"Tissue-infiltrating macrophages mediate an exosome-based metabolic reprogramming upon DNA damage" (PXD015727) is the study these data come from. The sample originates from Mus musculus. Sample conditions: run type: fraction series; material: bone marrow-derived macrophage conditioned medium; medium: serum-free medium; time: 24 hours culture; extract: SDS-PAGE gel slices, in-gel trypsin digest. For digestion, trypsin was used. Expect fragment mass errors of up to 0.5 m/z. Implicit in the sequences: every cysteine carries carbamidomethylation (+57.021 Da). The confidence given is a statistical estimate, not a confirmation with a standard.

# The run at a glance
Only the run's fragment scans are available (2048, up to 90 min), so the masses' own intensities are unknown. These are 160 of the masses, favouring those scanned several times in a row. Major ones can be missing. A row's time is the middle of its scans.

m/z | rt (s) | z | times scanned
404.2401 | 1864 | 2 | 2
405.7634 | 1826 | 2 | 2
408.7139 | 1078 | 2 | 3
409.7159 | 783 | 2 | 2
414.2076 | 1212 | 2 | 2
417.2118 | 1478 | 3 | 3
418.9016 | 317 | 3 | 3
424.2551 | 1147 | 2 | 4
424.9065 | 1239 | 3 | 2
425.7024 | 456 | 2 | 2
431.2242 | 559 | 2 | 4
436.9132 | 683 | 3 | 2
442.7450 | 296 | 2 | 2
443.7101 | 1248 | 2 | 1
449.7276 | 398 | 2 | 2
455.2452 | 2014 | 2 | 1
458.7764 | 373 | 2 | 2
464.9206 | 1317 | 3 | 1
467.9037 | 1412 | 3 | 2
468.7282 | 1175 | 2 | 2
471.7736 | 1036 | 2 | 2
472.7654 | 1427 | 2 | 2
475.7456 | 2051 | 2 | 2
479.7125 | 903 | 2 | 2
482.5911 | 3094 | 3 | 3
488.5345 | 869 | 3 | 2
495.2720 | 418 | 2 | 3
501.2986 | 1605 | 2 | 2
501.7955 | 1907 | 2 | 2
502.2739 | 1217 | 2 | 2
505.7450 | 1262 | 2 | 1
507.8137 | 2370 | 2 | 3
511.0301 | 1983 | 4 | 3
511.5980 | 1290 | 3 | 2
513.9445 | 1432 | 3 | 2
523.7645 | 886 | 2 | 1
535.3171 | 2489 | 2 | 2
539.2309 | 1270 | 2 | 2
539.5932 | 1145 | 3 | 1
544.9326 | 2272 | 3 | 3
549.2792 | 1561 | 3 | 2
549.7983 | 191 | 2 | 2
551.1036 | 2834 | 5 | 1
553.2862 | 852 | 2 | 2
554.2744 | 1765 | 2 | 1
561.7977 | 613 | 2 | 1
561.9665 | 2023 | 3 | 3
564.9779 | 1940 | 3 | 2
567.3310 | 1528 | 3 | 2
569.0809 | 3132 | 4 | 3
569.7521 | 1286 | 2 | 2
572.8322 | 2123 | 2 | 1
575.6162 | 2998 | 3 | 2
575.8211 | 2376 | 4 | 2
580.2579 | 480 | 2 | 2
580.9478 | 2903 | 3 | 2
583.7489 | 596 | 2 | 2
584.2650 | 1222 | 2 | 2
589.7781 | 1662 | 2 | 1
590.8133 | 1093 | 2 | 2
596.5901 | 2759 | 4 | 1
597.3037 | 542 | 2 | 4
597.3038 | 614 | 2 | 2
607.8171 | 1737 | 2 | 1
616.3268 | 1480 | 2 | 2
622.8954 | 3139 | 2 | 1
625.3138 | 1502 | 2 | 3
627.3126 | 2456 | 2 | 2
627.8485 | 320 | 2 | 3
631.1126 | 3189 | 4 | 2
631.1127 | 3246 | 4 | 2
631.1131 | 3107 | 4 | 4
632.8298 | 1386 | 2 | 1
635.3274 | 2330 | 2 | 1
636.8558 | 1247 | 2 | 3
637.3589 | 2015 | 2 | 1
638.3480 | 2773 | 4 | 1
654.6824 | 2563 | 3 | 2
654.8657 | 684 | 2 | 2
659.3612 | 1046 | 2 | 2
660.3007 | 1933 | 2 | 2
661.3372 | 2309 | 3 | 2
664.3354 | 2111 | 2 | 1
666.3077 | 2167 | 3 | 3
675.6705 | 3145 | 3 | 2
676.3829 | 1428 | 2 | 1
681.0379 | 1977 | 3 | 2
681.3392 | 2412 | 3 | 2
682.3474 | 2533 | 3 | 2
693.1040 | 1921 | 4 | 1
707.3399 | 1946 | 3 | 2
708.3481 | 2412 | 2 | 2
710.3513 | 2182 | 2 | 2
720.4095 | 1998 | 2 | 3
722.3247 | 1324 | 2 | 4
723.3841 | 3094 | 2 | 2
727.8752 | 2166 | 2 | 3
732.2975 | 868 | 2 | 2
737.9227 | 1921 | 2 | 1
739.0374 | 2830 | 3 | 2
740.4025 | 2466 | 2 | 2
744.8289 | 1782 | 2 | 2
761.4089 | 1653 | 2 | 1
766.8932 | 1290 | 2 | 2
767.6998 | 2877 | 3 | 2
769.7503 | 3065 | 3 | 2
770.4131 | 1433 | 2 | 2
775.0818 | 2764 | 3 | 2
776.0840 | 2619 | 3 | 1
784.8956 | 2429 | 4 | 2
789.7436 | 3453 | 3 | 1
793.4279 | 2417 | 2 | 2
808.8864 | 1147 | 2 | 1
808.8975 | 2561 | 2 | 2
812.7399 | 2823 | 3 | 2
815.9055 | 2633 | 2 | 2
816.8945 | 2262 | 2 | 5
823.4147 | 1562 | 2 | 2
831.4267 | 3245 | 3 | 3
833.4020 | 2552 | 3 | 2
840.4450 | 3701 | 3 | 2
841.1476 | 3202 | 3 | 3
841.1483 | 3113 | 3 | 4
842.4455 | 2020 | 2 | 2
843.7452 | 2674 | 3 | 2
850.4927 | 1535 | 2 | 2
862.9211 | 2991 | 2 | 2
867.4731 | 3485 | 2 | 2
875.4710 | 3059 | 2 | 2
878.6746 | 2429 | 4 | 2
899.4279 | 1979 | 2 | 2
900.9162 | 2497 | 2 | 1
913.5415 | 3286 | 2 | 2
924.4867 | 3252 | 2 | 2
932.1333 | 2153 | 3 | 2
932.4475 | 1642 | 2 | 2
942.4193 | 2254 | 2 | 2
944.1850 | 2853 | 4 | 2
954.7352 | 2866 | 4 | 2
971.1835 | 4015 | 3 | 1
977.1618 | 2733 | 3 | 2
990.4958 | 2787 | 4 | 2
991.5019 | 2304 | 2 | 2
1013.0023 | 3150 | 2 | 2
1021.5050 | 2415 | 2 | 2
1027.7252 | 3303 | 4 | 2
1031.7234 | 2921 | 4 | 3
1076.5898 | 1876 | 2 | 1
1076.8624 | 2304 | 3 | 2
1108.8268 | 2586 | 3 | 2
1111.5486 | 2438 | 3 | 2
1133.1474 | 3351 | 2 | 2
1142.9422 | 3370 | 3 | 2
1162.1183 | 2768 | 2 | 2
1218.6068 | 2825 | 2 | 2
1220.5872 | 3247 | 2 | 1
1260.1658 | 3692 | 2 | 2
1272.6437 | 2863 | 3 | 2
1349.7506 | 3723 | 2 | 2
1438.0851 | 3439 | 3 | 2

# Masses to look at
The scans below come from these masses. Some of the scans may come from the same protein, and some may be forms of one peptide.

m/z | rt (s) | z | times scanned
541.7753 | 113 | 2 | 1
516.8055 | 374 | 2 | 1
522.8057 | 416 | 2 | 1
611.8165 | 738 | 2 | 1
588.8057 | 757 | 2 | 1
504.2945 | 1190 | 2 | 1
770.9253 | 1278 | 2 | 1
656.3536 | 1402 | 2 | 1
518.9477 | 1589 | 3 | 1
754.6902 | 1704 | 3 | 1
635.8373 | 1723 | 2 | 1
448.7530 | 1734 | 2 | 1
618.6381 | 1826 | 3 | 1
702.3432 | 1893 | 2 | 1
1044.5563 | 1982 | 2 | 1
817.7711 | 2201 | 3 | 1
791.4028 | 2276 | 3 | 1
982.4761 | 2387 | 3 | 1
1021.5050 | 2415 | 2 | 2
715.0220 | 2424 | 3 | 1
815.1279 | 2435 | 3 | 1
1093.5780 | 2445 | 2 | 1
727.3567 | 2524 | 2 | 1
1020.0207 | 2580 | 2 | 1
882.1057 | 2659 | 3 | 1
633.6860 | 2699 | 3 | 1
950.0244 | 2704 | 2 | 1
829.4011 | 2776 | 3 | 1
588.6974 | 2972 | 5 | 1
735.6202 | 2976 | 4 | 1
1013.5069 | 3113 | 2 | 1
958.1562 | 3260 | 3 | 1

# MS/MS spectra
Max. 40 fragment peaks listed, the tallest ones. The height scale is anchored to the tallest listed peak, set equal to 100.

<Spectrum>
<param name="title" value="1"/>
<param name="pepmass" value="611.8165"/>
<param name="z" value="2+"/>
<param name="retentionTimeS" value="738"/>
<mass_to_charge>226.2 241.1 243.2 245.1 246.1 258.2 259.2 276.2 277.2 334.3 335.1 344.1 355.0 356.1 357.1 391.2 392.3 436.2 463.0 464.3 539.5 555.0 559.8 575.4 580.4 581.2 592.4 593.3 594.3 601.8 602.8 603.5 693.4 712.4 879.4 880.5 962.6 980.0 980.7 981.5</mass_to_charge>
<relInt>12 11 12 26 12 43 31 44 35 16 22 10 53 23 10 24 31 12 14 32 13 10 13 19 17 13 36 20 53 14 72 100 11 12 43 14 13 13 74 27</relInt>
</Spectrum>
Fragment annotation:
  980.7 y10
  602.8 p-H2O 2+
  879.4 y9
  981.5 y10 M+1
  391.2 y4-NH3
  580.4 y6
  880.5 y9 M+1
  962.6 y10-H2O
  226.2 b2-NH3
  243.2 b2
  693.4 y7
  555.0 y11 2+
  344.1 b3
Best candidate: NKTGEITASSSK (90%)

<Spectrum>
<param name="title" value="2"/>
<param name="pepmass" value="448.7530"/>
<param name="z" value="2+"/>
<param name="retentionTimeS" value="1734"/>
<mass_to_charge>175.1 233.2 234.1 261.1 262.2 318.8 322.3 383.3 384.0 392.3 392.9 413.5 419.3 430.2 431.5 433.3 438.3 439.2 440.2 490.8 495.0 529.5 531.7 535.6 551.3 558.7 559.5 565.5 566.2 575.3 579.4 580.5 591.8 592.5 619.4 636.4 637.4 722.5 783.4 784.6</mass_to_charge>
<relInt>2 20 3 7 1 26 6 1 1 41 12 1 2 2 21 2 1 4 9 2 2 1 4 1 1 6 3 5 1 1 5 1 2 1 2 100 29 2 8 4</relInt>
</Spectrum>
Fragment annotation:
  636.4 y5
  392.3 y6 2+
  637.4 y5 M+1
  318.8 y5 2+
  233.2 a2
  783.4 y6
  261.1 b2
  322.3 y2
  579.4 y4
  784.6 y6 M+1
  175.1 y1
  619.4 y5-NH3
  430.2 b4-NH3
  419.3 a4
  433.3 y3-NH3
  580.5 y4 M+1
Best candidate: LFGEKFR (95%)

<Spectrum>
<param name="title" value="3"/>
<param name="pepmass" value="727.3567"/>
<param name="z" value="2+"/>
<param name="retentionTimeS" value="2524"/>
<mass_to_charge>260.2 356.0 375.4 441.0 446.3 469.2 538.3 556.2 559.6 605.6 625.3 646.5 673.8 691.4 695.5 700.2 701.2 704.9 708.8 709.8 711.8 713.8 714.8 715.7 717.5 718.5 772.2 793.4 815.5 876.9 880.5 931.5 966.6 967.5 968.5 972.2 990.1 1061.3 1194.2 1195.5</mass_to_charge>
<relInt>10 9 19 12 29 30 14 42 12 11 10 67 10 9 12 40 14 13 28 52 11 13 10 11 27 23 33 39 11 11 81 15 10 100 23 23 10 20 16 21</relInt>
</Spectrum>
Fragment annotation:
  967.5 y9
  880.5 y8
  646.5 y6
  556.2 b5-H2O
  793.4 y7
  469.2 b4-H2O
  446.3 y4
  968.5 y9 M+1
  1195.5 y11
  375.4 y3
  559.6 y5
  441.0 y8 2+
  260.2 y2
  356.0 b3-H2O
Best candidate: EEDLSSFSIADLK (99%)

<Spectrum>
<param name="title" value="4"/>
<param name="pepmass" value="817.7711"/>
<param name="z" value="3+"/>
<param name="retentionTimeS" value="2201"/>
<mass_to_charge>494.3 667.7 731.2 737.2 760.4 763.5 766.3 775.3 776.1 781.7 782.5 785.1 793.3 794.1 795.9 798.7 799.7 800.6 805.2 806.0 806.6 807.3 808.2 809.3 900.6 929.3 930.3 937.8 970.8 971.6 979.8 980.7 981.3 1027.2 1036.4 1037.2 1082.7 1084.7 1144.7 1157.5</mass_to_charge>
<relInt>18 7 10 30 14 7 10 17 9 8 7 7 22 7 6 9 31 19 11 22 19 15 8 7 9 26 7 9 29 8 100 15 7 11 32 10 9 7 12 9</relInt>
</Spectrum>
Fragment annotation:
  979.8 y18 2+
  1036.4 y19 2+
  737.2 y20 3+
  970.8 y18-H2O 2+
  929.3 y17 2+
  494.3 b5
  807.3 b16 2+
  1027.2 y19-H2O 2+
  1082.7 y9
  1157.5 b12
  900.6 y16 2+
  1084.7 b21 2+
  785.1 y22 3+
Best candidate: VGSHITGGDIYGIVNENSLIKHK (90%)

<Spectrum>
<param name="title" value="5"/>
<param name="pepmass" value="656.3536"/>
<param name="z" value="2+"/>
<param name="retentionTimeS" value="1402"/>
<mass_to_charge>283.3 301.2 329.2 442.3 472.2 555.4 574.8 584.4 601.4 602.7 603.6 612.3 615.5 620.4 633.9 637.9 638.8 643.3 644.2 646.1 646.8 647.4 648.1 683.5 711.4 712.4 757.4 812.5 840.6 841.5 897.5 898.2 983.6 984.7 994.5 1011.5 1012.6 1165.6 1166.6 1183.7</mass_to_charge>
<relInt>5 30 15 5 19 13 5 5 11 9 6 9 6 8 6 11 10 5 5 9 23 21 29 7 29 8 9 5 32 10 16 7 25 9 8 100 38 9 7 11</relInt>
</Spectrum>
Fragment annotation:
  1011.5 b10
  1012.6 b10 M+1
  840.6 b8
  301.2 y3 or a3
  711.4 b7
  983.6 y10
  647.4 p-H2O 2+
  472.2 y5
  897.5 b9
  329.2 b3
  555.4 b5
  601.4 y6
  841.5 b8 M+1
  1165.6 b12
  612.3 b6
  984.7 y10 M+1
  757.4 y8
  712.4 b7 M+1
  994.5 b10-NH3
  1166.6 b12 M+1
  283.3 y3-H2O
  442.3 b4
  812.5 a8
Best candidate: RGDIIGVEGNPGK (99%)

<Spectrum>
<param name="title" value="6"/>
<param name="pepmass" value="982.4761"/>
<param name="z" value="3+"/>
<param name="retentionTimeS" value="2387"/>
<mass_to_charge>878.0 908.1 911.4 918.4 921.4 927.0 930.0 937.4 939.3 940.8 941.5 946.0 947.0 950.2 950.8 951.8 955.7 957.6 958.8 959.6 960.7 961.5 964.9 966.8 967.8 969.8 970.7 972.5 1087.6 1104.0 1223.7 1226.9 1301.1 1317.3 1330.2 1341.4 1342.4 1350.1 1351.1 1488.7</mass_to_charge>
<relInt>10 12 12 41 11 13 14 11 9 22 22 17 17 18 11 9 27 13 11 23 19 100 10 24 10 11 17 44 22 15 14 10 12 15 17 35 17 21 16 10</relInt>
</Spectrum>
Fragment annotation:
  1087.6 y9
  1223.7 y21 2+
  930.0 b16 2+
  911.4 y23 3+
  1226.9 b21 2+
  1488.7 y13
Best candidate: TLVWSEKEQVEKSANEFSETESM[+15.9949]LK (90%)

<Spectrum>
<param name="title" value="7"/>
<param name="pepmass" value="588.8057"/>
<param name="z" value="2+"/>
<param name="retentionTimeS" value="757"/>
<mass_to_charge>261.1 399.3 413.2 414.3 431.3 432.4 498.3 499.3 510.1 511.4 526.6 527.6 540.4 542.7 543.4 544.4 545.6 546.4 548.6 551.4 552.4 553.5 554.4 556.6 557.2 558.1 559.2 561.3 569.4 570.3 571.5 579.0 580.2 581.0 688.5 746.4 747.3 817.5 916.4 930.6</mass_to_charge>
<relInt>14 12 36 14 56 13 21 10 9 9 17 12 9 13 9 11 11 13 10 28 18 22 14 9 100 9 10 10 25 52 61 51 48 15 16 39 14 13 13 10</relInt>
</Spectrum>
Fragment annotation:
  431.3 y4
  746.4 b7
  413.2 y4-H2O
  688.5 y7
  414.3 y4-H2O M+1
  261.1 y2
  747.3 b7 M+1
  916.4 b9
  432.4 y4 M+1
  817.5 b8
  546.4 y5
  930.6 y9
Best candidate: M[+15.9949]VNKAADAVNK (99%)

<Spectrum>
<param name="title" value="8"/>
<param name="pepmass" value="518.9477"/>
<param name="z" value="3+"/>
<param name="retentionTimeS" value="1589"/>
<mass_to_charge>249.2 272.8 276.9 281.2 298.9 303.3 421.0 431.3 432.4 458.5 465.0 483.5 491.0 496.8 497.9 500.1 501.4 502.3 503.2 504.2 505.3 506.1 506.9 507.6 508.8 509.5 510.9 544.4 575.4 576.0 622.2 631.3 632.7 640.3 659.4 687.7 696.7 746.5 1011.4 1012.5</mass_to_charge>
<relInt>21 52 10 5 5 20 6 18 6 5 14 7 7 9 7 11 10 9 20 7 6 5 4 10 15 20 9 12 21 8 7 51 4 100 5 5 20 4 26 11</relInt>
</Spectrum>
Fragment annotation:
  640.3 y10 2+
  272.8 y4 2+
  631.3 y10-H2O 2+ or y10-NH3 2+
  1011.4 b8
  575.4 y9 2+
  249.2 a2
  696.7 y11 2+
  303.3 y2
  431.3 y3
  465.0 y11 3+
  544.4 y4
  1012.5 b8 M+1
  432.4 y3 M+1
  659.4 y5
  746.5 y6
Best candidate: YLEKQFSDLKQR (99%)

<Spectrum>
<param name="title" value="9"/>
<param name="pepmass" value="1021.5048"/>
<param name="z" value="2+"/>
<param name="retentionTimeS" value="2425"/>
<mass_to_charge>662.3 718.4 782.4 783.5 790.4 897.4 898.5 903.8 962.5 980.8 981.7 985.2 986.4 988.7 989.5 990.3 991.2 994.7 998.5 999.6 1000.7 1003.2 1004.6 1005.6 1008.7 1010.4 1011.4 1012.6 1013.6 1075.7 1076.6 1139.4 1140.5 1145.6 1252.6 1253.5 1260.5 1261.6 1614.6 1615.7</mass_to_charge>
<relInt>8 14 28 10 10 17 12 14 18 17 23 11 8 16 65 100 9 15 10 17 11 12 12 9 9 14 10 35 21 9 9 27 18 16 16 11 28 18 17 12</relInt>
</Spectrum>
Fragment annotation:
  1012.6 p-H2O 2+
  782.4 y6
  1260.5 b11
  1139.4 y9
  1140.5 y9 M+1
  1261.6 b11 M+1
  897.4 y7
  999.6 b9-NH3
  1614.6 y13
  1252.6 y10
  1145.6 b10
  898.5 y7 M+1
  1615.7 y13 M+1
  1000.7 b9-NH3 M+1
  1253.5 y10 M+1
  783.5 y6 M+1
  790.4 b7
  998.5 b9-H2O
  662.3 b6
Best candidate: IKADYAQLLEDM[+15.9949]QNAFR (90%)

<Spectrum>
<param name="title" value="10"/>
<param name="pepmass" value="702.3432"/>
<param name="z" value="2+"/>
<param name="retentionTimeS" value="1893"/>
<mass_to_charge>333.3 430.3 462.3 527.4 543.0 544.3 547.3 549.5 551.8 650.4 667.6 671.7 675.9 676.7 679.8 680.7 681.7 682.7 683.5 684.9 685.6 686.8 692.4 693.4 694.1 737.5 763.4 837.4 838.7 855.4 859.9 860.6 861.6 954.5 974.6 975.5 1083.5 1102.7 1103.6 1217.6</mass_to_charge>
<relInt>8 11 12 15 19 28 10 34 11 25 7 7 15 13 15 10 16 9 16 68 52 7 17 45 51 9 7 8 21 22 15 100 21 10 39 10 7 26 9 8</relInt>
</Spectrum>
Fragment annotation:
  860.6 y8
  693.4 p-H2O 2+
  974.6 y9
  549.5 y5
  544.3 b4
  1102.7 y10
  650.4 y6
  855.4 b7
  861.6 y8 M+1
  543.0 y10-H2O 2+
  527.4 b4-NH3
  462.3 y4
  551.8 y10 2+
  430.3 b3
  975.5 y9 M+1
  737.5 b6-NH3
  1103.6 y10 M+1
  333.3 y3
  837.4 b7-H2O
  1217.6 y11
  763.4 y7
Best candidate: WDQNPLTSESVK (99%)

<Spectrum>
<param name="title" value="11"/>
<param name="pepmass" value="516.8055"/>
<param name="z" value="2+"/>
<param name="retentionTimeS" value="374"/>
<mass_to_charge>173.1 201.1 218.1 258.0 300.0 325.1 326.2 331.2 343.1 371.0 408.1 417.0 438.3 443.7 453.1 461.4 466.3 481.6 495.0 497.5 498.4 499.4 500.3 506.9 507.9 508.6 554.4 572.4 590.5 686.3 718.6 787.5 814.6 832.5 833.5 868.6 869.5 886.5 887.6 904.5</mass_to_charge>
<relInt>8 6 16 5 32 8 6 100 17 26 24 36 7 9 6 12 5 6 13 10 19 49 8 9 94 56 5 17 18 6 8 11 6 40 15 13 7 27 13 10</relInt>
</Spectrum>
Fragment annotation:
  507.9 p-H2O 2+
  832.5 y7
  417.0 y7 2+
  886.5 b8
  590.5 y5
  572.4 b5
  833.5 y7 M+1
  887.6 b8 M+1
  868.6 b8-H2O
  461.4 y4
  787.5 b7
  173.1 a2
  718.6 y6
  814.6 y7-H2O
  201.1 b2
  554.4 b5-H2O
  466.3 y8 2+
Best candidate: TVNKESKVK (99%)

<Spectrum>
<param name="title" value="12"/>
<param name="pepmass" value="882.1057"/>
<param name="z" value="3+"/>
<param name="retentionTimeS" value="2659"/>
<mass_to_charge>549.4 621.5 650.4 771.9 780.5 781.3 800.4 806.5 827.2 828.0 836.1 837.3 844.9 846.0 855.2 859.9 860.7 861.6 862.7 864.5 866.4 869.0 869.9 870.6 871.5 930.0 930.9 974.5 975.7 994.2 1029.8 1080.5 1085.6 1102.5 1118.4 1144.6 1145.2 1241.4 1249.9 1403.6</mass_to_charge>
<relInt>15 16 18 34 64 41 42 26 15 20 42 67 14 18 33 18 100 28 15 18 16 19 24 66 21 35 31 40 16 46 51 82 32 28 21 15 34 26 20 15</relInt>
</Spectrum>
Against scan 10, this peptide measures about 1240.62 Da heavier. The peaks in common include that scan's y5, y6, y8, y9 and y10.
Fragment annotation:
  860.7 y8
  837.3 y14 2+
  780.5 y13 2+
  1029.8 y17 2+
  994.2 y16 2+
  836.1 b13 2+
  974.5 y9
  930.0 y15 2+
  771.9 b12 2+
  1085.6 b9
  861.6 y8 M+1
  1102.5 y10
  1241.4 b10 or b21-NH3 2+
  1249.9 b21 2+
  650.4 y6
  621.5 b10 2+
  1403.6 y12
  549.4 y5
  1144.6 y19 2+
Best candidate: LDQETAQWLRWDQNPLTSESVK (99%)

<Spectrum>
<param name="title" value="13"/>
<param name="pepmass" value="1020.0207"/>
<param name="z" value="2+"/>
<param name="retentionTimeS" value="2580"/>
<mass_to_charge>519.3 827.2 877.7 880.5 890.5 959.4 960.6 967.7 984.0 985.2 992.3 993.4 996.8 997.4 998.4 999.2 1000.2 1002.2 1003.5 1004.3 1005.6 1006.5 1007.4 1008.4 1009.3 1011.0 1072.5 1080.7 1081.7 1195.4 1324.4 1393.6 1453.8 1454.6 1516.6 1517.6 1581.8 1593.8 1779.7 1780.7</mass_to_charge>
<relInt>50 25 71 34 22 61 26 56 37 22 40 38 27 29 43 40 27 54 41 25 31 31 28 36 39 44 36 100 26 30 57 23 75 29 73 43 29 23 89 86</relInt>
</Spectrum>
Against scan 3, the neutral mass is about 585.33 Da heavier. The peaks in common include scan 3's y8, y9 and y11.
Fragment annotation:
  1080.7 y10
  1779.7 b16
  1780.7 b16 M+1
  1453.8 y13
  877.7 y16 2+
  959.4 b8
  1324.4 y12
  967.7 y9
  1011.0 p-H2O 2+
  1072.5 b9
  880.5 y8
  1195.4 y11
  1454.6 y13 M+1
  1581.8 y14
  1081.7 y10 M+1
  827.2 y15 2+ or b7-NH3
  1393.6 b12
  1593.8 b14
  890.5 b16 2+
Best candidate: WVTAKEEDLSSFSIADLK (99%)

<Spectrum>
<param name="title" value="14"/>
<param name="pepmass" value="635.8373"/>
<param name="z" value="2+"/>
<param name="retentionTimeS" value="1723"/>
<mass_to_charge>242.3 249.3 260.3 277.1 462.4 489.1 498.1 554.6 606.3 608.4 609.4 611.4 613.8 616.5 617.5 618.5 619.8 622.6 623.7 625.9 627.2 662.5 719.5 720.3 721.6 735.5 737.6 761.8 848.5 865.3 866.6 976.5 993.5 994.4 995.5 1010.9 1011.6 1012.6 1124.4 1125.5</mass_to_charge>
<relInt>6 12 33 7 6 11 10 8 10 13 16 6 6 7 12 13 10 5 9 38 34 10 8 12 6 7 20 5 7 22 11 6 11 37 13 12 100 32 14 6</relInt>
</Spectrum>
Against scan 8, this peptide measures about 284.16 Da lighter. The peaks in common include scan 8's b8. Shifted by that mass, divided by the ion's charge: scan 8's y4 to 260.3 (y2 here), y6 to 462.4 (y4 here), y10 2+ to 498.1 (y8 2+ here), y11 2+ to 554.6 (y9 2+ here).
Fragment annotation:
  1011.6 b8
  994.4 y8
  627.2 p-H2O 2+
  260.3 y2
  1012.6 b8 M+1
  865.3 y7
  737.6 y6
  609.4 y5
  1124.4 b9
  995.5 y8 M+1
  720.3 y6-NH3
  249.3 a2
  489.1 y8-H2O 2+
  993.5 b8-H2O
  498.1 y8 2+
  662.5 b5
  554.6 y9 2+
  719.5 y6-H2O
  277.1 b2
  848.5 y7-NH3
  1125.5 b9 M+1
  462.4 y4
  242.3 y2-H2O
  976.5 y8-H2O
Best candidate: YLEKQFSDLK (99%)

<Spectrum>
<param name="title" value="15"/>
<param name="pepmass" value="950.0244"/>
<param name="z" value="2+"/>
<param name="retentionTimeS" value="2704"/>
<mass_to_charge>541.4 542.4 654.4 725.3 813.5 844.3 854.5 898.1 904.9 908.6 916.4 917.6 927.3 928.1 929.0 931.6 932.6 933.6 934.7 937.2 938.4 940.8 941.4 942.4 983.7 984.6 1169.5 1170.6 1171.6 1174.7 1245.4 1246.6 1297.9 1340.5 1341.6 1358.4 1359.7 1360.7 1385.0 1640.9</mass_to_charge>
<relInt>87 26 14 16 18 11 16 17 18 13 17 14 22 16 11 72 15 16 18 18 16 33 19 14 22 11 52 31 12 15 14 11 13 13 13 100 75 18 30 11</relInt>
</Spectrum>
Fragment annotation:
  1358.4 b11
  541.4 y5
  1169.5 y10
  940.8 p-H2O 2+
  1170.6 y10 M+1
  1385.0 y12
  542.4 y5 M+1
  983.7 y9
  813.5 y14 2+
  916.4 b7
  725.3 y7
  854.5 y8
  1174.7 b9
  654.4 y6
  1245.4 b10
  1297.9 y11
  1340.5 b11-H2O
  1246.6 b10 M+1
  984.6 y9 M+1
Best candidate: LCIQSKWEEAIPLALK (99%)

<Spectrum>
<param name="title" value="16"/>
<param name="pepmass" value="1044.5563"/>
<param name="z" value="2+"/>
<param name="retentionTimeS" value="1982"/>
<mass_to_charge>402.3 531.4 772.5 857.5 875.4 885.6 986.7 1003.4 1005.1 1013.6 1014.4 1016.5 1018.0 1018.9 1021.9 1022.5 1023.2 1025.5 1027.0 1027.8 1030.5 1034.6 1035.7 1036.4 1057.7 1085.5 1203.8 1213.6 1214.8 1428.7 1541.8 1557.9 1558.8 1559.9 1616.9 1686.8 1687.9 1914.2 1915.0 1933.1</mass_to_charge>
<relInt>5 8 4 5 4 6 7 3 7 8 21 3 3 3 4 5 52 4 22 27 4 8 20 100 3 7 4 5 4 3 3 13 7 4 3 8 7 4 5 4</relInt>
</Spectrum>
Fragment annotation:
  1035.7 p-H2O 2+
  1557.9 b15
  1686.8 b16
  531.4 y4
  1558.8 b15 M+1
  1687.9 b16 M+1
  986.7 b10
  885.6 b9
  1213.6 b12
  402.3 y3
  772.5 b8
  875.4 y7
  1203.8 y10
  1214.8 b12 M+1
  1428.7 b14
  1003.4 y8
  1616.9 y15
  1057.7 a11
  1541.8 y14-H2O
Best candidate: RTLTGTAALTVQSQEENLR (99%)

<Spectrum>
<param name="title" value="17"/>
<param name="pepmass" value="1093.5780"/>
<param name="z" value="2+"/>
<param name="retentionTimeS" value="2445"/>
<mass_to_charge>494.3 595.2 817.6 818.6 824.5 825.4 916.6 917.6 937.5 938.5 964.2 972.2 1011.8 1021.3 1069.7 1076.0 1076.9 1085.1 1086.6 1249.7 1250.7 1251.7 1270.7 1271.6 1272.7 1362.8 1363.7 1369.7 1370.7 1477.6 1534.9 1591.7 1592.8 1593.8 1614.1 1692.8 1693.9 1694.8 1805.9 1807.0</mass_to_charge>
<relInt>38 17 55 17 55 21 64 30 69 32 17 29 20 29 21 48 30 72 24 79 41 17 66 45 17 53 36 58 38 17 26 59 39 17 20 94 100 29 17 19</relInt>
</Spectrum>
Fragment annotation:
  1693.9 y16 M+1
  1692.8 y16
  1249.7 y11
  1085.1 p-H2O 2+
  937.5 b10
  1270.7 b13
  916.6 y8
  1591.7 y15
  1369.7 b14
  817.6 y7
  824.5 b9
  1362.8 y12
  1271.6 b13 M+1
  1250.7 y11 M+1
  1592.8 y15 M+1
  1370.7 b14 M+1
  494.3 b5
  1363.7 y12 M+1
  938.5 b10 M+1
  917.6 y8 M+1
  972.2 y18 2+
  1534.9 y14
  1086.6 y10
  1069.7 y10-NH3
  825.4 b9 M+1
  1011.8 b20-H2O 2+ or y9-H2O
  1807.0 y17 M+1
  818.6 y7 M+1
  1477.6 y13
  1805.9 y17
  595.2 b6
  964.2 b19 2+
Best candidate: VGSHITGGDIYGIVNENSLIK (99%)

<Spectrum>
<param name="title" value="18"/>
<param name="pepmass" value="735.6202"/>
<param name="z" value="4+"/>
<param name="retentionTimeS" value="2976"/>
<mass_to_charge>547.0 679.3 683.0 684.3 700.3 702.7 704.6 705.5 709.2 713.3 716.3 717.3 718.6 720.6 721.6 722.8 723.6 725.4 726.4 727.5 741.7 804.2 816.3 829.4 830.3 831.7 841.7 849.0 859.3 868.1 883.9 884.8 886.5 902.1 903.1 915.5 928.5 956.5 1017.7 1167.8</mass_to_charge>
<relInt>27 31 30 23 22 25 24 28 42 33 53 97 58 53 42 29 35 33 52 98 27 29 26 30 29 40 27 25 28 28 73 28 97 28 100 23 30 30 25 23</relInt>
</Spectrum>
Fragment annotation:
  716.3 y6
  831.7 b15 2+
  804.2 y14 2+
  902.1 y8
  868.1 y15 2+
  547.0 b10 2+
  1017.7 y18 2+
  915.5 y16-H2O 2+
  1167.8 y21 2+
Best candidate: HFHALGGWGELQNTIKTFGESHPFTK (90%)

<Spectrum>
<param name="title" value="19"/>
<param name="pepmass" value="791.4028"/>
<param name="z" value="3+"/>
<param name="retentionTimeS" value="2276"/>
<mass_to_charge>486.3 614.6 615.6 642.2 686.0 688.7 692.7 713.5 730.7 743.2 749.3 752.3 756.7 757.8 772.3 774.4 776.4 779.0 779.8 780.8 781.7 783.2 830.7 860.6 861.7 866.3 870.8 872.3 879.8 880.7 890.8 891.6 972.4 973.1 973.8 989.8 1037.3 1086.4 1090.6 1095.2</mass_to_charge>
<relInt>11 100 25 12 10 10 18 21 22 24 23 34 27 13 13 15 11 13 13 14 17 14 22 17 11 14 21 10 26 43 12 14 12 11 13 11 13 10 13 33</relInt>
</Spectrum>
Fragment annotation:
  614.6 y5
  752.3 y12 2+
  879.8 b14 2+
  615.6 y5 M+1
  830.7 b13 2+
  713.5 y6
  692.7 b11 2+
  860.6 y7
  1090.6 y9
  1037.3 y16 2+
  642.2 b10 2+
  989.8 y8
  861.7 y7 M+1
Best candidate: ALDEYYDKHFTEFVPLRTK (99%)

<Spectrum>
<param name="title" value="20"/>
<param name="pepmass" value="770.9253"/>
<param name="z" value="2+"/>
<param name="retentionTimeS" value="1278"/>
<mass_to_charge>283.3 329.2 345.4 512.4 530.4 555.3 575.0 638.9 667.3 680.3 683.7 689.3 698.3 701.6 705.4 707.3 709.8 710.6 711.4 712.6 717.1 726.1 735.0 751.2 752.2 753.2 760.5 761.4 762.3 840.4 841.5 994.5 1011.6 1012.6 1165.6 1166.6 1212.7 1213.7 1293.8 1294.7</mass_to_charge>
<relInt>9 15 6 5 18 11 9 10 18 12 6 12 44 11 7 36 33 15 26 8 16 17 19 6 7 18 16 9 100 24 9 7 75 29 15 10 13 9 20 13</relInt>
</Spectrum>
Against scan 5, the neutral mass is about 229.14 Da heavier. The peaks in common include that scan's b3, b5, b7, b8, b10 and b12. Moved by the same mass: that scan's y5 to 701.6 (y7 here), y10 to 1212.7 (y12 here).
Fragment annotation:
  762.3 p-H2O 2+
  1011.6 b10
  698.3 b14 2+
  1012.6 b10 M+1
  711.4 b7
  840.4 b8
  1293.8 b13
  530.4 y5
  1165.6 b12
  329.2 b3
  1212.7 y12
  1294.7 b13 M+1
  555.3 b5
  701.6 y7
  1166.6 b12 M+1
  841.5 b8 M+1
  1213.7 y12 M+1
  994.5 b10-NH3
  512.4 y5-H2O
Best candidate: RGDIIGVEGNPGKTK (99%)

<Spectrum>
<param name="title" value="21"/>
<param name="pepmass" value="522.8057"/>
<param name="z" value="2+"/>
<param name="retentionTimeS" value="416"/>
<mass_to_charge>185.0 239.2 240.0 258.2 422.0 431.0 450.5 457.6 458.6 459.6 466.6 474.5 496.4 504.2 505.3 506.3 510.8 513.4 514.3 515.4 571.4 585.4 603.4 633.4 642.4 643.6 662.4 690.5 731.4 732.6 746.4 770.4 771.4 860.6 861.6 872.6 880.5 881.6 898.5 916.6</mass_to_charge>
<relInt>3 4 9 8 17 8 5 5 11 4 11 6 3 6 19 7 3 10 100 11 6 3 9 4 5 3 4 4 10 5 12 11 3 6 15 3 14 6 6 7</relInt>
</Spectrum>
Fragment annotation:
  514.3 p-H2O 2+
  422.0 y7-H2O 2+
  880.5 b8-H2O
  466.6 y8 2+
  770.4 b7
  731.4 y6
  603.4 y5
  431.0 y7 2+
  258.2 y2-NH3
  898.5 b8
  571.4 b5
  860.6 y7
  642.4 b6
  732.6 y6 M+1
  771.4 b7 M+1
  585.4 y5-H2O
Best candidate: LAEKEAKQK (99%)

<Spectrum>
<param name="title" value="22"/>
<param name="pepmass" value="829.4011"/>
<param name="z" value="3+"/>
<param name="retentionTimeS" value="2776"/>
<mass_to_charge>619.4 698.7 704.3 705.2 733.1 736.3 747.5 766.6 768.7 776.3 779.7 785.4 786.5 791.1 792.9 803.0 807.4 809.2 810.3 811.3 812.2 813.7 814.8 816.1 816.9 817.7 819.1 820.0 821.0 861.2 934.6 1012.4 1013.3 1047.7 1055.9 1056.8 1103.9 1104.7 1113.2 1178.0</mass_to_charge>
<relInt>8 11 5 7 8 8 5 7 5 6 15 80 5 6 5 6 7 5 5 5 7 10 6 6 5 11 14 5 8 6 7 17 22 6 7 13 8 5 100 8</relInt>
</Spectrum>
Fragment annotation:
  785.4 b20 3+
  1012.4 b17 2+
  619.4 y5
  1103.9 b19-H2O 2+ or b19-NH3 2+
  736.3 y12 2+ or b19-H2O 3+
Best candidate: IKADYAQLLEDM[+15.9949]QNAFRSLED (90%)

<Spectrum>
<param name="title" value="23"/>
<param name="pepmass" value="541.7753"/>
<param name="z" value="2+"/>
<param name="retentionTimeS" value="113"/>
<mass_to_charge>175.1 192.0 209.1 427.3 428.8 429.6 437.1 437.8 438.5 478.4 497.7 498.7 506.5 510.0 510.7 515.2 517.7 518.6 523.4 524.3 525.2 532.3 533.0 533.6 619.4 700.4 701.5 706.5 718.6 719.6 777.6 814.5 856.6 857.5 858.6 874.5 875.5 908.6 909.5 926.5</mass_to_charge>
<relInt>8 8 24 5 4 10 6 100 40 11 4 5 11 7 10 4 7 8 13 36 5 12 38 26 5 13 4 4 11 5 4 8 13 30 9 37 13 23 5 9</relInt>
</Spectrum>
Fragment annotation:
  437.8 y9 2+
  533.0 p-H2O 2+
  874.5 y9
  533.6 p-NH3 2+
  209.1 b2
  908.6 b10
  875.5 y9 M+1
  506.5 y10 2+
  175.1 y1
  619.4 y6
  909.5 b10 M+1
  777.6 y8
  428.8 y9-H2O 2+
  706.5 y7
Best candidate: AHPASGGSSRR (99%)

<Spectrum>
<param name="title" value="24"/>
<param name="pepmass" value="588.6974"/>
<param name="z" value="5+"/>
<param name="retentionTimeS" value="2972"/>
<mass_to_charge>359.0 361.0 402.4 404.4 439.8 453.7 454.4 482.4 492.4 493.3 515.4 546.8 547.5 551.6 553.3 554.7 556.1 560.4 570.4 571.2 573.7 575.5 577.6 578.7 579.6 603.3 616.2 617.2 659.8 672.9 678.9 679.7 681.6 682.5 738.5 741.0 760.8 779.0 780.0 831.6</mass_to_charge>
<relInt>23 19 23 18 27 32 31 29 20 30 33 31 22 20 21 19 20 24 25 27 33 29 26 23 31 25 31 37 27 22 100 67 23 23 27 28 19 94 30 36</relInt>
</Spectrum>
Fragment annotation:
  678.9 y18 3+
  779.0 y21 3+
  831.6 b15 2+
  453.7 b8 2+
  546.8 b10 2+
  493.3 b4
  482.4 b9 2+
  741.0 y19 3+
  659.8 y17 3+
  603.3 b11 2+
  492.4 y4
  361.0 b7 2+
Best candidate: HFHALGGWGELQNTIKTFGESHPFTK (90%)

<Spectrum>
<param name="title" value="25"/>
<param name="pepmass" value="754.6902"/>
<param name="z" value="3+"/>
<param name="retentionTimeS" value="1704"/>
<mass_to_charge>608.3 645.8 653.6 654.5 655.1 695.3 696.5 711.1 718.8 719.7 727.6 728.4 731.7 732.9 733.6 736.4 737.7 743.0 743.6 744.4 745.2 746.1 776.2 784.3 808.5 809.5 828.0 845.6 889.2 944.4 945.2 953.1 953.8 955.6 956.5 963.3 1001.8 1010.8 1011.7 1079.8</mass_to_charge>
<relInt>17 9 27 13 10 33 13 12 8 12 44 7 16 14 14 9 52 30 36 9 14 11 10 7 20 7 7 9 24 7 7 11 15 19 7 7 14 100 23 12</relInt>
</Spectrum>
Fragment annotation:
  1010.8 y18 2+
  727.6 b12 2+
  695.3 y7
  889.2 y16 2+
  808.5 y8
  955.6 y9
  608.3 y6
  953.1 y17 2+
  845.6 y15 2+
  718.8 b12-H2O 2+
  784.3 b13 2+
  828.0 b14 2+
  956.5 y9 M+1
  809.5 y8 M+1
Best candidate: NQDQSNLKDTYM[+15.9949]LSSTVSSK (90%)

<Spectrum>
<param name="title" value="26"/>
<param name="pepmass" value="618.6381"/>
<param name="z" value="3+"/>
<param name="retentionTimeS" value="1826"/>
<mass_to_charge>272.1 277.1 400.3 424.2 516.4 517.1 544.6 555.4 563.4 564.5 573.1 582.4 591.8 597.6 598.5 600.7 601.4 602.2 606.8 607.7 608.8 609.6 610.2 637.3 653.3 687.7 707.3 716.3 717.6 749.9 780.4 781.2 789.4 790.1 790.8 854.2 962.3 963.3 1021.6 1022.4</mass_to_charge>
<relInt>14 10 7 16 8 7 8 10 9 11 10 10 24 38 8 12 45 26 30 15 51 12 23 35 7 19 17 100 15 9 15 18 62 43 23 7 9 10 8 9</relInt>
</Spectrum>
Fragment annotation:
  716.3 y15 2+
  789.4 y16 2+
  601.4 y12 2+
  637.3 y13 2+
  687.7 y14 2+
  707.3 y7
  424.2 b3
  780.4 y16-H2O 2+
  277.1 b2
  582.4 b5
  573.1 y11 2+
  516.4 y10 2+
  854.2 y17 2+
  653.3 b6
Best candidate: M[+15.9949]EFGTAGLRAPM[+15.9949]GAGISR (99%)

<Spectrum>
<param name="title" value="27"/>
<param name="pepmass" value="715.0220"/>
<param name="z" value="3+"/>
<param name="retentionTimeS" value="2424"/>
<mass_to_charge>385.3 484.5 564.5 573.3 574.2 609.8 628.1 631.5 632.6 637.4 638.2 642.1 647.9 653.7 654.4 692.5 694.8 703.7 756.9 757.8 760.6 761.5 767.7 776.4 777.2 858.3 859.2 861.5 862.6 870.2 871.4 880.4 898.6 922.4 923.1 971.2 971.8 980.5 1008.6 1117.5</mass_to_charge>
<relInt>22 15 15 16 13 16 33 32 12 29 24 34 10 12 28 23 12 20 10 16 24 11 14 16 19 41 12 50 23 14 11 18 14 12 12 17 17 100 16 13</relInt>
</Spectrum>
Against scan 19, this peptide measures about 229.14 Da lighter. Shared peaks include scan 19's b10 2+ and b11 2+. Shifted by that mass: scan 19's y5 to 385.3 (y3 here), y6 to 484.5 (y4 here), y7 to 631.5 (y5 here), y8 to 760.6 (y6 here), y9 to 861.5 (y7 here).
Fragment annotation:
  861.5 y7
  858.3 y13 2+
  642.1 b10 2+
  631.5 y5
  637.4 y10 2+
  760.6 y6
  692.5 b11 2+
  862.6 y7 M+1
  385.3 y3
  971.2 y15-H2O 2+
  573.3 y9 2+
  1008.6 y8
  776.4 y12 2+
  484.5 y4
  1117.5 b9-H2O
  694.8 y11 2+
  632.6 y5 M+1
  922.4 y14 2+
  761.5 y6 M+1
  756.9 b12 2+
Best candidate: ALDEYYDKHFTEFVPLR (99%)

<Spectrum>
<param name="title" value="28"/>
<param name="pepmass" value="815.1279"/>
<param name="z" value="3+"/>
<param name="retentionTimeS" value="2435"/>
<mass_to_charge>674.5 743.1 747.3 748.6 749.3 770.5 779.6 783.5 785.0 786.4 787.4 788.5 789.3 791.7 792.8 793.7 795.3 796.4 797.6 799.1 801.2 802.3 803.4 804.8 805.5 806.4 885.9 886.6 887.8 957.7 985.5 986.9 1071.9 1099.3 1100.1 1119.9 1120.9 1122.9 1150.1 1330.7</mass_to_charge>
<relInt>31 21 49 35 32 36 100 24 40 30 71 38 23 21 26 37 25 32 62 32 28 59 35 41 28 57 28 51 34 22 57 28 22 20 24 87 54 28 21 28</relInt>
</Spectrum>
Fragment annotation:
  779.6 b14 2+
  787.4 y7
  985.5 y9
  886.6 y8
  788.5 y7 M+1
  748.6 y20 3+
  674.5 y6
  786.4 y21 3+
  885.9 b16 2+
  1330.7 b12
  1100.1 b20 2+
  1071.9 y19 2+
  957.7 y17 2+
Best candidate: SLTLDTKDLTIEKVVINGQEVK (90%)

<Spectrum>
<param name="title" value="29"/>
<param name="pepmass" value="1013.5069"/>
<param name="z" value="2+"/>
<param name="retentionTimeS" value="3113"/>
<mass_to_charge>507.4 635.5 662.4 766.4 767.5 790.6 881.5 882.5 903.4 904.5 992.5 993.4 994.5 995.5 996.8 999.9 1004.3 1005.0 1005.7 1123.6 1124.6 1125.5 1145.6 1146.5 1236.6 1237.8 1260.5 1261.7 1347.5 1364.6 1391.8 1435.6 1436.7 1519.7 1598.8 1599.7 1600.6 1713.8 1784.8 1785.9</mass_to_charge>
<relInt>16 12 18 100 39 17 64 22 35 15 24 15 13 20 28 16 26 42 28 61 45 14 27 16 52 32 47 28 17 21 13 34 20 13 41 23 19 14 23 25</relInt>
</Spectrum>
Relative to scan 9, the neutral mass is about 16.00 Da lighter. The peaks in common include that scan's b6, b7, b10 and b11. Shifted by that mass: scan 9's y6 to 766.4, y7 to 881.5, y9 to 1123.6, y10 to 1236.6, y13 to 1598.8.
Fragment annotation:
  766.4 y6
  881.5 y7
  1123.6 y9
  1236.6 y10
  1260.5 b11
  1124.6 y9 M+1
  1005.0 p-H2O 2+
  1598.8 y13
  767.5 y6 M+1
  903.4 b8
  1435.6 y12
  1237.8 y10 M+1
  1261.7 b11 M+1
  1145.6 b10
  1785.9 y15 M+1
  992.5 y8-H2O
  1784.8 y15
  1599.7 y13 M+1
  882.5 y7 M+1
  1364.6 y11
  1436.7 y12 M+1
  662.4 b6
  790.6 b7
  1146.5 b10 M+1
  507.4 y4
  904.5 b8 M+1
  993.4 y8-H2O M+1
  1713.8 y14
  1519.7 b13
  1391.8 b12
  635.5 y5
Best candidate: IKADYAQLLEDMQNAFR (99%)

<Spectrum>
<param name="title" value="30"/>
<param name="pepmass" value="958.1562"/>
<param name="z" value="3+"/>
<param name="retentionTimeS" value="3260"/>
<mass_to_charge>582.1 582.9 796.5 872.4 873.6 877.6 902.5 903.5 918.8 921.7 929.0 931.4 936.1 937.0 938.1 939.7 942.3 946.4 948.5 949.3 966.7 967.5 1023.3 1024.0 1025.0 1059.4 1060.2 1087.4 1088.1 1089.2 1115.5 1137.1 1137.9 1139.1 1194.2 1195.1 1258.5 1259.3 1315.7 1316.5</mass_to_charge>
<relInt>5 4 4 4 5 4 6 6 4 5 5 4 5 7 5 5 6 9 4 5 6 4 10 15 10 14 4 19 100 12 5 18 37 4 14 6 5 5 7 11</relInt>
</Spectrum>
Fragment annotation:
  1137.9 b19 2+
  1087.4 y18 2+
  1137.1 y19 2+
  1024.0 y16 2+
  1059.4 y17 2+
  902.5 y14 2+
  1115.5 y9
Best candidate: ELDELVGAIEEHFFQPQKYNLQPK (90%)

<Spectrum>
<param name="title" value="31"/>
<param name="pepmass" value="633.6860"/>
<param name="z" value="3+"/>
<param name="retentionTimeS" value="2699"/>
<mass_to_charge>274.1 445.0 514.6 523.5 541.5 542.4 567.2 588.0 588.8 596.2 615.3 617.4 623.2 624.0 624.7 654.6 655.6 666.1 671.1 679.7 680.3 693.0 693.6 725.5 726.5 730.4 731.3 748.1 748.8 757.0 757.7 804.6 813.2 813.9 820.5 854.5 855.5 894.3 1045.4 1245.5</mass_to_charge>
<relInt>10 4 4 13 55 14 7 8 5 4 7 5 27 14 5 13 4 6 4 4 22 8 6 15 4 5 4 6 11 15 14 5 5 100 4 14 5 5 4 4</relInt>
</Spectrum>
The same neutral mass as scan 15, at another charge and at about the same time. Recurring here: scan 15's b10, y5, y6, y7, y8 and y14 2+.
Fragment annotation:
  813.9 y14 2+
  541.5 y5
  623.2 b10 2+
  680.3 b11 2+
  725.5 y7
  757.0 y13 2+
  854.5 y8
  542.4 y5 M+1
  654.6 y6
  523.5 b8 2+
  274.1 b2
  693.0 y12 2+
  588.0 b9 2+
  748.1 y13-H2O 2+
  804.6 y14-H2O 2+
  855.5 y8 M+1
  730.4 b6
  1045.4 b8
  655.6 y6 M+1
  726.5 y7 M+1
  820.5 b14 2+
  1245.5 b10
Best candidate: LCIQSKWEEAIPLALK (99%)

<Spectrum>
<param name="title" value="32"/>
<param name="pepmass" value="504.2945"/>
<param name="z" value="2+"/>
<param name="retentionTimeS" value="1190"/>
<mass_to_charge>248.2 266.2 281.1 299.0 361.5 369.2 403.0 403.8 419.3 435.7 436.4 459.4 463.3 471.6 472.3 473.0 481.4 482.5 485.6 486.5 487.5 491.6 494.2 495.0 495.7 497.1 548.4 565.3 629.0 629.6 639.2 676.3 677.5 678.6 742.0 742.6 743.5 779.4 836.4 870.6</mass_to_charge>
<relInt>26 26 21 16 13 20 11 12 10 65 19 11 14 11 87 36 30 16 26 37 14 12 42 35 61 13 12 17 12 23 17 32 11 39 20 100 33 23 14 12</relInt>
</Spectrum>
Fragment annotation:
  742.6 y6
  435.7 y7 2+
  495.7 p-H2O 2+
  743.5 y6 M+1
  248.2 b2-H2O
  266.2 b2
  629.6 y5
  369.2 y3
  870.6 y7
Best candidate: HKIM[+15.9949]LPPR (99%)

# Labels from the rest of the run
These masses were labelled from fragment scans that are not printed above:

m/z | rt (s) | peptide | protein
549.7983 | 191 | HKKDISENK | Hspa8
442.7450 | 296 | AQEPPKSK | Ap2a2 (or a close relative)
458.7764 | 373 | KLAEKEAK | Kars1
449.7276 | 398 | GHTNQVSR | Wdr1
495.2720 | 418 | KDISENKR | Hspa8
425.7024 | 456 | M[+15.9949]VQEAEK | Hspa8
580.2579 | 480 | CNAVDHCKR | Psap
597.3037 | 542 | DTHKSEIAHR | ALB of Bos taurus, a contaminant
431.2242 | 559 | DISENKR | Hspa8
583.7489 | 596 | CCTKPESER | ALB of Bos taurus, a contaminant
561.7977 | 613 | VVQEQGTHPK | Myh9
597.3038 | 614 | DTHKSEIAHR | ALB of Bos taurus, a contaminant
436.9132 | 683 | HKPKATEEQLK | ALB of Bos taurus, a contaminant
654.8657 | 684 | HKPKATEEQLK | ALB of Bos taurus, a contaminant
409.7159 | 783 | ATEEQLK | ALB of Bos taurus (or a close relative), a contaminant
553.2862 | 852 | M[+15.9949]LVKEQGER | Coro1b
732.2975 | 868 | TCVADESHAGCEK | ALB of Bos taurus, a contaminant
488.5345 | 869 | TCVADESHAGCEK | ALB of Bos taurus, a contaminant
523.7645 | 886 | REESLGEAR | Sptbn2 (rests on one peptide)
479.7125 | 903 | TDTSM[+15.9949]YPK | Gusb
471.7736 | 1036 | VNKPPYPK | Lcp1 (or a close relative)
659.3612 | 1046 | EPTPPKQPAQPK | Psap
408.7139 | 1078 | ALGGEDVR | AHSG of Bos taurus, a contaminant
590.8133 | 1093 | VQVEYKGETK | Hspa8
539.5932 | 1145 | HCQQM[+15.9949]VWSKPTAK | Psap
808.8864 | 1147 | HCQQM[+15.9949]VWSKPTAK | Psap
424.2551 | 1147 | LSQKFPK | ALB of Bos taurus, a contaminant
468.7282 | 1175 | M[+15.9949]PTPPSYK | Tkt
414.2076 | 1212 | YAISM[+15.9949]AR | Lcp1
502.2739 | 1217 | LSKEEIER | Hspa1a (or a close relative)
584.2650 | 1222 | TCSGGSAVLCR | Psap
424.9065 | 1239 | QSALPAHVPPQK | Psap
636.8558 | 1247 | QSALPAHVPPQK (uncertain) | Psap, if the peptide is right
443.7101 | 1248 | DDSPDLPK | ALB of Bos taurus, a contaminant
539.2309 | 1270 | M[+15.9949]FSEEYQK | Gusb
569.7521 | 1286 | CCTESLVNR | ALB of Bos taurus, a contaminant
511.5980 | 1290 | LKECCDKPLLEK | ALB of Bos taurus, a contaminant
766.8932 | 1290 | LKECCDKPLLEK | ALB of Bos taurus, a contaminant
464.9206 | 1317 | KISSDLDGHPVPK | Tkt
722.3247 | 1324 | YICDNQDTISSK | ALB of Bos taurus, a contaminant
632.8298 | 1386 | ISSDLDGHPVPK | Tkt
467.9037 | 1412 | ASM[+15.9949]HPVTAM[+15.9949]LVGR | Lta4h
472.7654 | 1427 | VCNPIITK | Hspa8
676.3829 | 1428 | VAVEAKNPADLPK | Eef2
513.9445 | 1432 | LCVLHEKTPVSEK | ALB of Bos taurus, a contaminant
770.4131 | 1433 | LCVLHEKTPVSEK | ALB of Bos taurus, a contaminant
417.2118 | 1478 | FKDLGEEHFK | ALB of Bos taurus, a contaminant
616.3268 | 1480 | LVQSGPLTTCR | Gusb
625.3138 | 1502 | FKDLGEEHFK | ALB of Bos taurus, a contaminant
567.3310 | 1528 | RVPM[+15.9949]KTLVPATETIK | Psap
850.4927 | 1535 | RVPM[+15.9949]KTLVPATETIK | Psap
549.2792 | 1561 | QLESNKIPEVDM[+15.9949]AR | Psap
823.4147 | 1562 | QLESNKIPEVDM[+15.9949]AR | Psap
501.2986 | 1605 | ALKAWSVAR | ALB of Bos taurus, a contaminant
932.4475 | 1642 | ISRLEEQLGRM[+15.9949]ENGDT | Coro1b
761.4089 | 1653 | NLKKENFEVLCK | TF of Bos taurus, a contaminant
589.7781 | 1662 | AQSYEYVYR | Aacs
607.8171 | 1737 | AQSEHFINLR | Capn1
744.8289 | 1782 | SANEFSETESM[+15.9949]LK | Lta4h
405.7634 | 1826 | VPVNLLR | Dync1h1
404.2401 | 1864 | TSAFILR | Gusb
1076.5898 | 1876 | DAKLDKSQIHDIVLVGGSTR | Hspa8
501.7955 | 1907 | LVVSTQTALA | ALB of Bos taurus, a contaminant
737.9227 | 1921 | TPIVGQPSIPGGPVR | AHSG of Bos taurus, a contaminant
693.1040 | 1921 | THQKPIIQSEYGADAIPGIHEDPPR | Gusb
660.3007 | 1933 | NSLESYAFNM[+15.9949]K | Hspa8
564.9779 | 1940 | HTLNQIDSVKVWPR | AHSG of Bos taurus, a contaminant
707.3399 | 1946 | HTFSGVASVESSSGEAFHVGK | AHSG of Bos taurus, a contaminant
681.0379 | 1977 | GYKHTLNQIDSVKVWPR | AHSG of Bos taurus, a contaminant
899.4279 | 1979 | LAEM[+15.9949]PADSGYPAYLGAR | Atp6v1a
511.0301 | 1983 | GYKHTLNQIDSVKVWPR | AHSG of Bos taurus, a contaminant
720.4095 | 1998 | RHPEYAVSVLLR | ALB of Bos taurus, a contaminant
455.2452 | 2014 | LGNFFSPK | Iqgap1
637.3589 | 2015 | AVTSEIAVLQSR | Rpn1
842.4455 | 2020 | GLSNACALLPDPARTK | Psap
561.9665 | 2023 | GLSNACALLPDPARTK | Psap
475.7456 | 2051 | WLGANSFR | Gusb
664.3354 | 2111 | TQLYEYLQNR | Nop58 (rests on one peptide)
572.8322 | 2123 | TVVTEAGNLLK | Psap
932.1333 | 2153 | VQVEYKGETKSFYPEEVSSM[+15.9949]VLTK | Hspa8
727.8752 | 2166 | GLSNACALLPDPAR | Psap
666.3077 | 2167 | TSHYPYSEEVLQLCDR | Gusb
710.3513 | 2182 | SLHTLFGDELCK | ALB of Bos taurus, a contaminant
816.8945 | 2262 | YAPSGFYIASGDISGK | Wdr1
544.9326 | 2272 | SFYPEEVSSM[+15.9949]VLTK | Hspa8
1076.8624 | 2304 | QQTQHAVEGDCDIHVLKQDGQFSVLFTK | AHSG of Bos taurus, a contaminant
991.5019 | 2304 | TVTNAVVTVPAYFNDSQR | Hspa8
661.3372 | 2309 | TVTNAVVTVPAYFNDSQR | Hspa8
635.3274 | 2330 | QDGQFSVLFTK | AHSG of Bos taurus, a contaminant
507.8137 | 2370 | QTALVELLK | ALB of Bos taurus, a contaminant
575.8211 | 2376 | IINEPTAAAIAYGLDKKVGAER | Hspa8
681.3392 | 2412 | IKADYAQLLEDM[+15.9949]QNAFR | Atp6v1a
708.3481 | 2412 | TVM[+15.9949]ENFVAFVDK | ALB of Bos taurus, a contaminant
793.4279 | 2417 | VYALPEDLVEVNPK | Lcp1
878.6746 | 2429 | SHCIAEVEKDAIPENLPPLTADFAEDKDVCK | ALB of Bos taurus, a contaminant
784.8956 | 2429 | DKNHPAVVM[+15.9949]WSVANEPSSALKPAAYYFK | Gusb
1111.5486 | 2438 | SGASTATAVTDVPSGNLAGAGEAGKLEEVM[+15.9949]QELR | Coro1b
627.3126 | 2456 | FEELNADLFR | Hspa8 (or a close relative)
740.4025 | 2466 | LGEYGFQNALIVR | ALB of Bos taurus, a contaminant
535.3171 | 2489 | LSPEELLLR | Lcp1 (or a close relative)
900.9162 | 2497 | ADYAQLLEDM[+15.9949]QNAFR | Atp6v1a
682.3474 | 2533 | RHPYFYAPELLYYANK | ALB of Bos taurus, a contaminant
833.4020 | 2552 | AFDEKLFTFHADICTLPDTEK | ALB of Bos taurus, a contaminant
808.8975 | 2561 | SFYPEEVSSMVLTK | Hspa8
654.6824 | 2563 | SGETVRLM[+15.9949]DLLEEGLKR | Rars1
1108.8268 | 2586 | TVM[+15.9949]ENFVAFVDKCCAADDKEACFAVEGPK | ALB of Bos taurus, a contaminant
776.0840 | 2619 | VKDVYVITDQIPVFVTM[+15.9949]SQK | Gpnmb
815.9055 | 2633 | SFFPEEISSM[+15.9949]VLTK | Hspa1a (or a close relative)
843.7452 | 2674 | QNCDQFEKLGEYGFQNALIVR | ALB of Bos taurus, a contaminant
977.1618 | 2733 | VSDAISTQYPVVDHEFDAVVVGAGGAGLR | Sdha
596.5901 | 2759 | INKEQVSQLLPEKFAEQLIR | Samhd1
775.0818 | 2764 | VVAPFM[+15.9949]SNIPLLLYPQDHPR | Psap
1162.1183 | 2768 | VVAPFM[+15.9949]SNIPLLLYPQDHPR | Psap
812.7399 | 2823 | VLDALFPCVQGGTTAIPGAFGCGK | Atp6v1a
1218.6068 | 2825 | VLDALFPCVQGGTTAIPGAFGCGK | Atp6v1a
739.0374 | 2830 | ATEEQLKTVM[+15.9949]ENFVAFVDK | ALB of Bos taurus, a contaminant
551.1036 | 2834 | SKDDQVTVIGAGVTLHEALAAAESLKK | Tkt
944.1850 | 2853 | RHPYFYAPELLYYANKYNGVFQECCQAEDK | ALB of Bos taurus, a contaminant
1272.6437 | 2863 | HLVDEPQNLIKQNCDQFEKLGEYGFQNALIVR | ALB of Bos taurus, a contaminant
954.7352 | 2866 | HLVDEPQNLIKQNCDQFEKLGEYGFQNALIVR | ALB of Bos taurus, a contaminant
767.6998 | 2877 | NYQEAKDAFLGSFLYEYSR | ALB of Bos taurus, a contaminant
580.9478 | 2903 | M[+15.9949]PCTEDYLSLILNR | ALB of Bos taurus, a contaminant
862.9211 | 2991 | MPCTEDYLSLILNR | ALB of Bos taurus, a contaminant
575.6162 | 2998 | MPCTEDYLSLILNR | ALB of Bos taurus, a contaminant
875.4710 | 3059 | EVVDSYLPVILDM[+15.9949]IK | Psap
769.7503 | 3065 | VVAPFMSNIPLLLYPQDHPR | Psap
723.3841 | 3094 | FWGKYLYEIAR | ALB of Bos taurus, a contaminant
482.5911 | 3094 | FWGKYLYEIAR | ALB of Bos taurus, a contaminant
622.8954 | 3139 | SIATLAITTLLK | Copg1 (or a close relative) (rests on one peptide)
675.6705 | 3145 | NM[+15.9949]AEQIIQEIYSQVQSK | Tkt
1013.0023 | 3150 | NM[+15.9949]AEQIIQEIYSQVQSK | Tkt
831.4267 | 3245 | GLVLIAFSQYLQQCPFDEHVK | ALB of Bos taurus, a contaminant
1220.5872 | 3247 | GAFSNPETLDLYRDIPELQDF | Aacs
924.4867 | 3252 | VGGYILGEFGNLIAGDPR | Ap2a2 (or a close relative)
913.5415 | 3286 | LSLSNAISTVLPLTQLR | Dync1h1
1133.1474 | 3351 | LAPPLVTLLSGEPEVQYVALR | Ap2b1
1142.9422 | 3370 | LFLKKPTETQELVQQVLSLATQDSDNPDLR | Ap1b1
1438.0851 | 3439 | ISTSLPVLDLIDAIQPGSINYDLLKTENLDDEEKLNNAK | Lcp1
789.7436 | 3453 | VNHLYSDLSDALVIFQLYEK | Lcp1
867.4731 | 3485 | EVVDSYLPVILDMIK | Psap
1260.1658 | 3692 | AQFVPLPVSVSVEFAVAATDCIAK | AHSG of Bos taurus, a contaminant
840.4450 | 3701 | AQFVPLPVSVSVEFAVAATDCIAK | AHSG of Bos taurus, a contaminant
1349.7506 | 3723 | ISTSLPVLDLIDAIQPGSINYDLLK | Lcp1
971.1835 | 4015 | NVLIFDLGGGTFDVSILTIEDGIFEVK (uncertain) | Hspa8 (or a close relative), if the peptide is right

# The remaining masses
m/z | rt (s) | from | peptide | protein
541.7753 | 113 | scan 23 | AHPASGGSSRR | Pgm2
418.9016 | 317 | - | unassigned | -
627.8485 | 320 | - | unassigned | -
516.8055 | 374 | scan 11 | TVNKESKVK | Pgm2
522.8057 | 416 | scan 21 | LAEKEAKQK | Kars1
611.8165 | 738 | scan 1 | NKTGEITASSSK | Nploc4
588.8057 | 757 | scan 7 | M[+15.9949]VNKAADAVNK | Snx2
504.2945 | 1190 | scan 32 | HKIM[+15.9949]LPPR | Atp6v1a
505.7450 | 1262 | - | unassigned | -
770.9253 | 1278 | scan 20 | RGDIIGVEGNPGKTK | Kars1
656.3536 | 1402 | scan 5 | RGDIIGVEGNPGK | Kars1
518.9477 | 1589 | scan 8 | YLEKQFSDLKQR | Pgm2
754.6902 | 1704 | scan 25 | NQDQSNLKDTYM[+15.9949]LSSTVSSK | Pgm2
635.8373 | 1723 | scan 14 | YLEKQFSDLK | Pgm2
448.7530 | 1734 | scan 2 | LFGEKFR | Lta4h
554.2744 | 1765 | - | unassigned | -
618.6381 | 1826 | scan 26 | M[+15.9949]EFGTAGLRAPM[+15.9949]GAGISR | Pgm2
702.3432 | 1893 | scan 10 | WDQNPLTSESVK | Pgm2
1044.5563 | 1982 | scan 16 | RTLTGTAALTVQSQEENLR | Lta4h
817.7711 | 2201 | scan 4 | VGSHITGGDIYGIVNENSLIKHK | Atp6v1a
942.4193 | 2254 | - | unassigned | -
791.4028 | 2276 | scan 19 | ALDEYYDKHFTEFVPLRTK | Atp6v1a
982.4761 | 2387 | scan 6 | TLVWSEKEQVEKSANEFSETESM[+15.9949]LK | Lta4h
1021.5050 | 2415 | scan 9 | IKADYAQLLEDM[+15.9949]QNAFR | Atp6v1a
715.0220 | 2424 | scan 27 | ALDEYYDKHFTEFVPLR | Atp6v1a
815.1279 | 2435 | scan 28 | SLTLDTKDLTIEKVVINGQEVK | Lta4h
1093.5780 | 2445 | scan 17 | VGSHITGGDIYGIVNENSLIK | Atp6v1a
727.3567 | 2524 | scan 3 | EEDLSSFSIADLK | Lta4h
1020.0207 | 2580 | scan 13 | WVTAKEEDLSSFSIADLK | Lta4h
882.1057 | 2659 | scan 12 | LDQETAQWLRWDQNPLTSESVK | Pgm2
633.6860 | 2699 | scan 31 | LCIQSKWEEAIPLALK | Lta4h
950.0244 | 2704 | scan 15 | LCIQSKWEEAIPLALK | Lta4h
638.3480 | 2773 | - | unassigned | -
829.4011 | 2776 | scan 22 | IKADYAQLLEDM[+15.9949]QNAFRSLED | Atp6v1a
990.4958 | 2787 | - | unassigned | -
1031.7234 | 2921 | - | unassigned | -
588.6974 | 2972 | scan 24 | HFHALGGWGELQNTIKTFGESHPFTK | Lta4h
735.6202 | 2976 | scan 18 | HFHALGGWGELQNTIKTFGESHPFTK | Lta4h
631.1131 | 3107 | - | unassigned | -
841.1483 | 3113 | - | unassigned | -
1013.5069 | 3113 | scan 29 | IKADYAQLLEDMQNAFR | Atp6v1a
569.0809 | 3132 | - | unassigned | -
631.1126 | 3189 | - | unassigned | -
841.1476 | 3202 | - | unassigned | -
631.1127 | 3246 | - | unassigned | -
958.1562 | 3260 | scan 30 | ELDELVGAIEEHFFQPQKYNLQPK | Pgm2
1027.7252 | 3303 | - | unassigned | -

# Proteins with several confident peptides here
- Scans 2, 3, 6, 13, 15, 16, 18, 24, 28 and 31: 8 peptides of Leukotriene A-4 hydrolase (Lta4h, P24527). These scans cover residues 33-73, 219-243, 333-365, 476-493 and 542-557 of its 611 residues.
- Scans 4, 9, 17, 19, 22, 27, 29 and 32: 7 peptides of V-type proton ATPase catalytic subunit A (Atp6v1a, P50516). These scans cover residues 143-171, 460-478 and 597-617 of its 617 residues.
- Scans 5, 20 and 21: 3 peptides of Lysine--tRNA ligase (Kars1, Q99MN1). These scans cover residues 32-40 and 176-190 of its 595 residues.
- Scans 8, 10, 11, 12, 14, 23, 25, 26 and 30: 9 peptides of Phosphopentomutase (Pgm2, Q7TSV4). These scans cover residues 23-44, 63-80, 96-107, 117-127, 249-257, 371-390 and 595-618 of its 620 residues.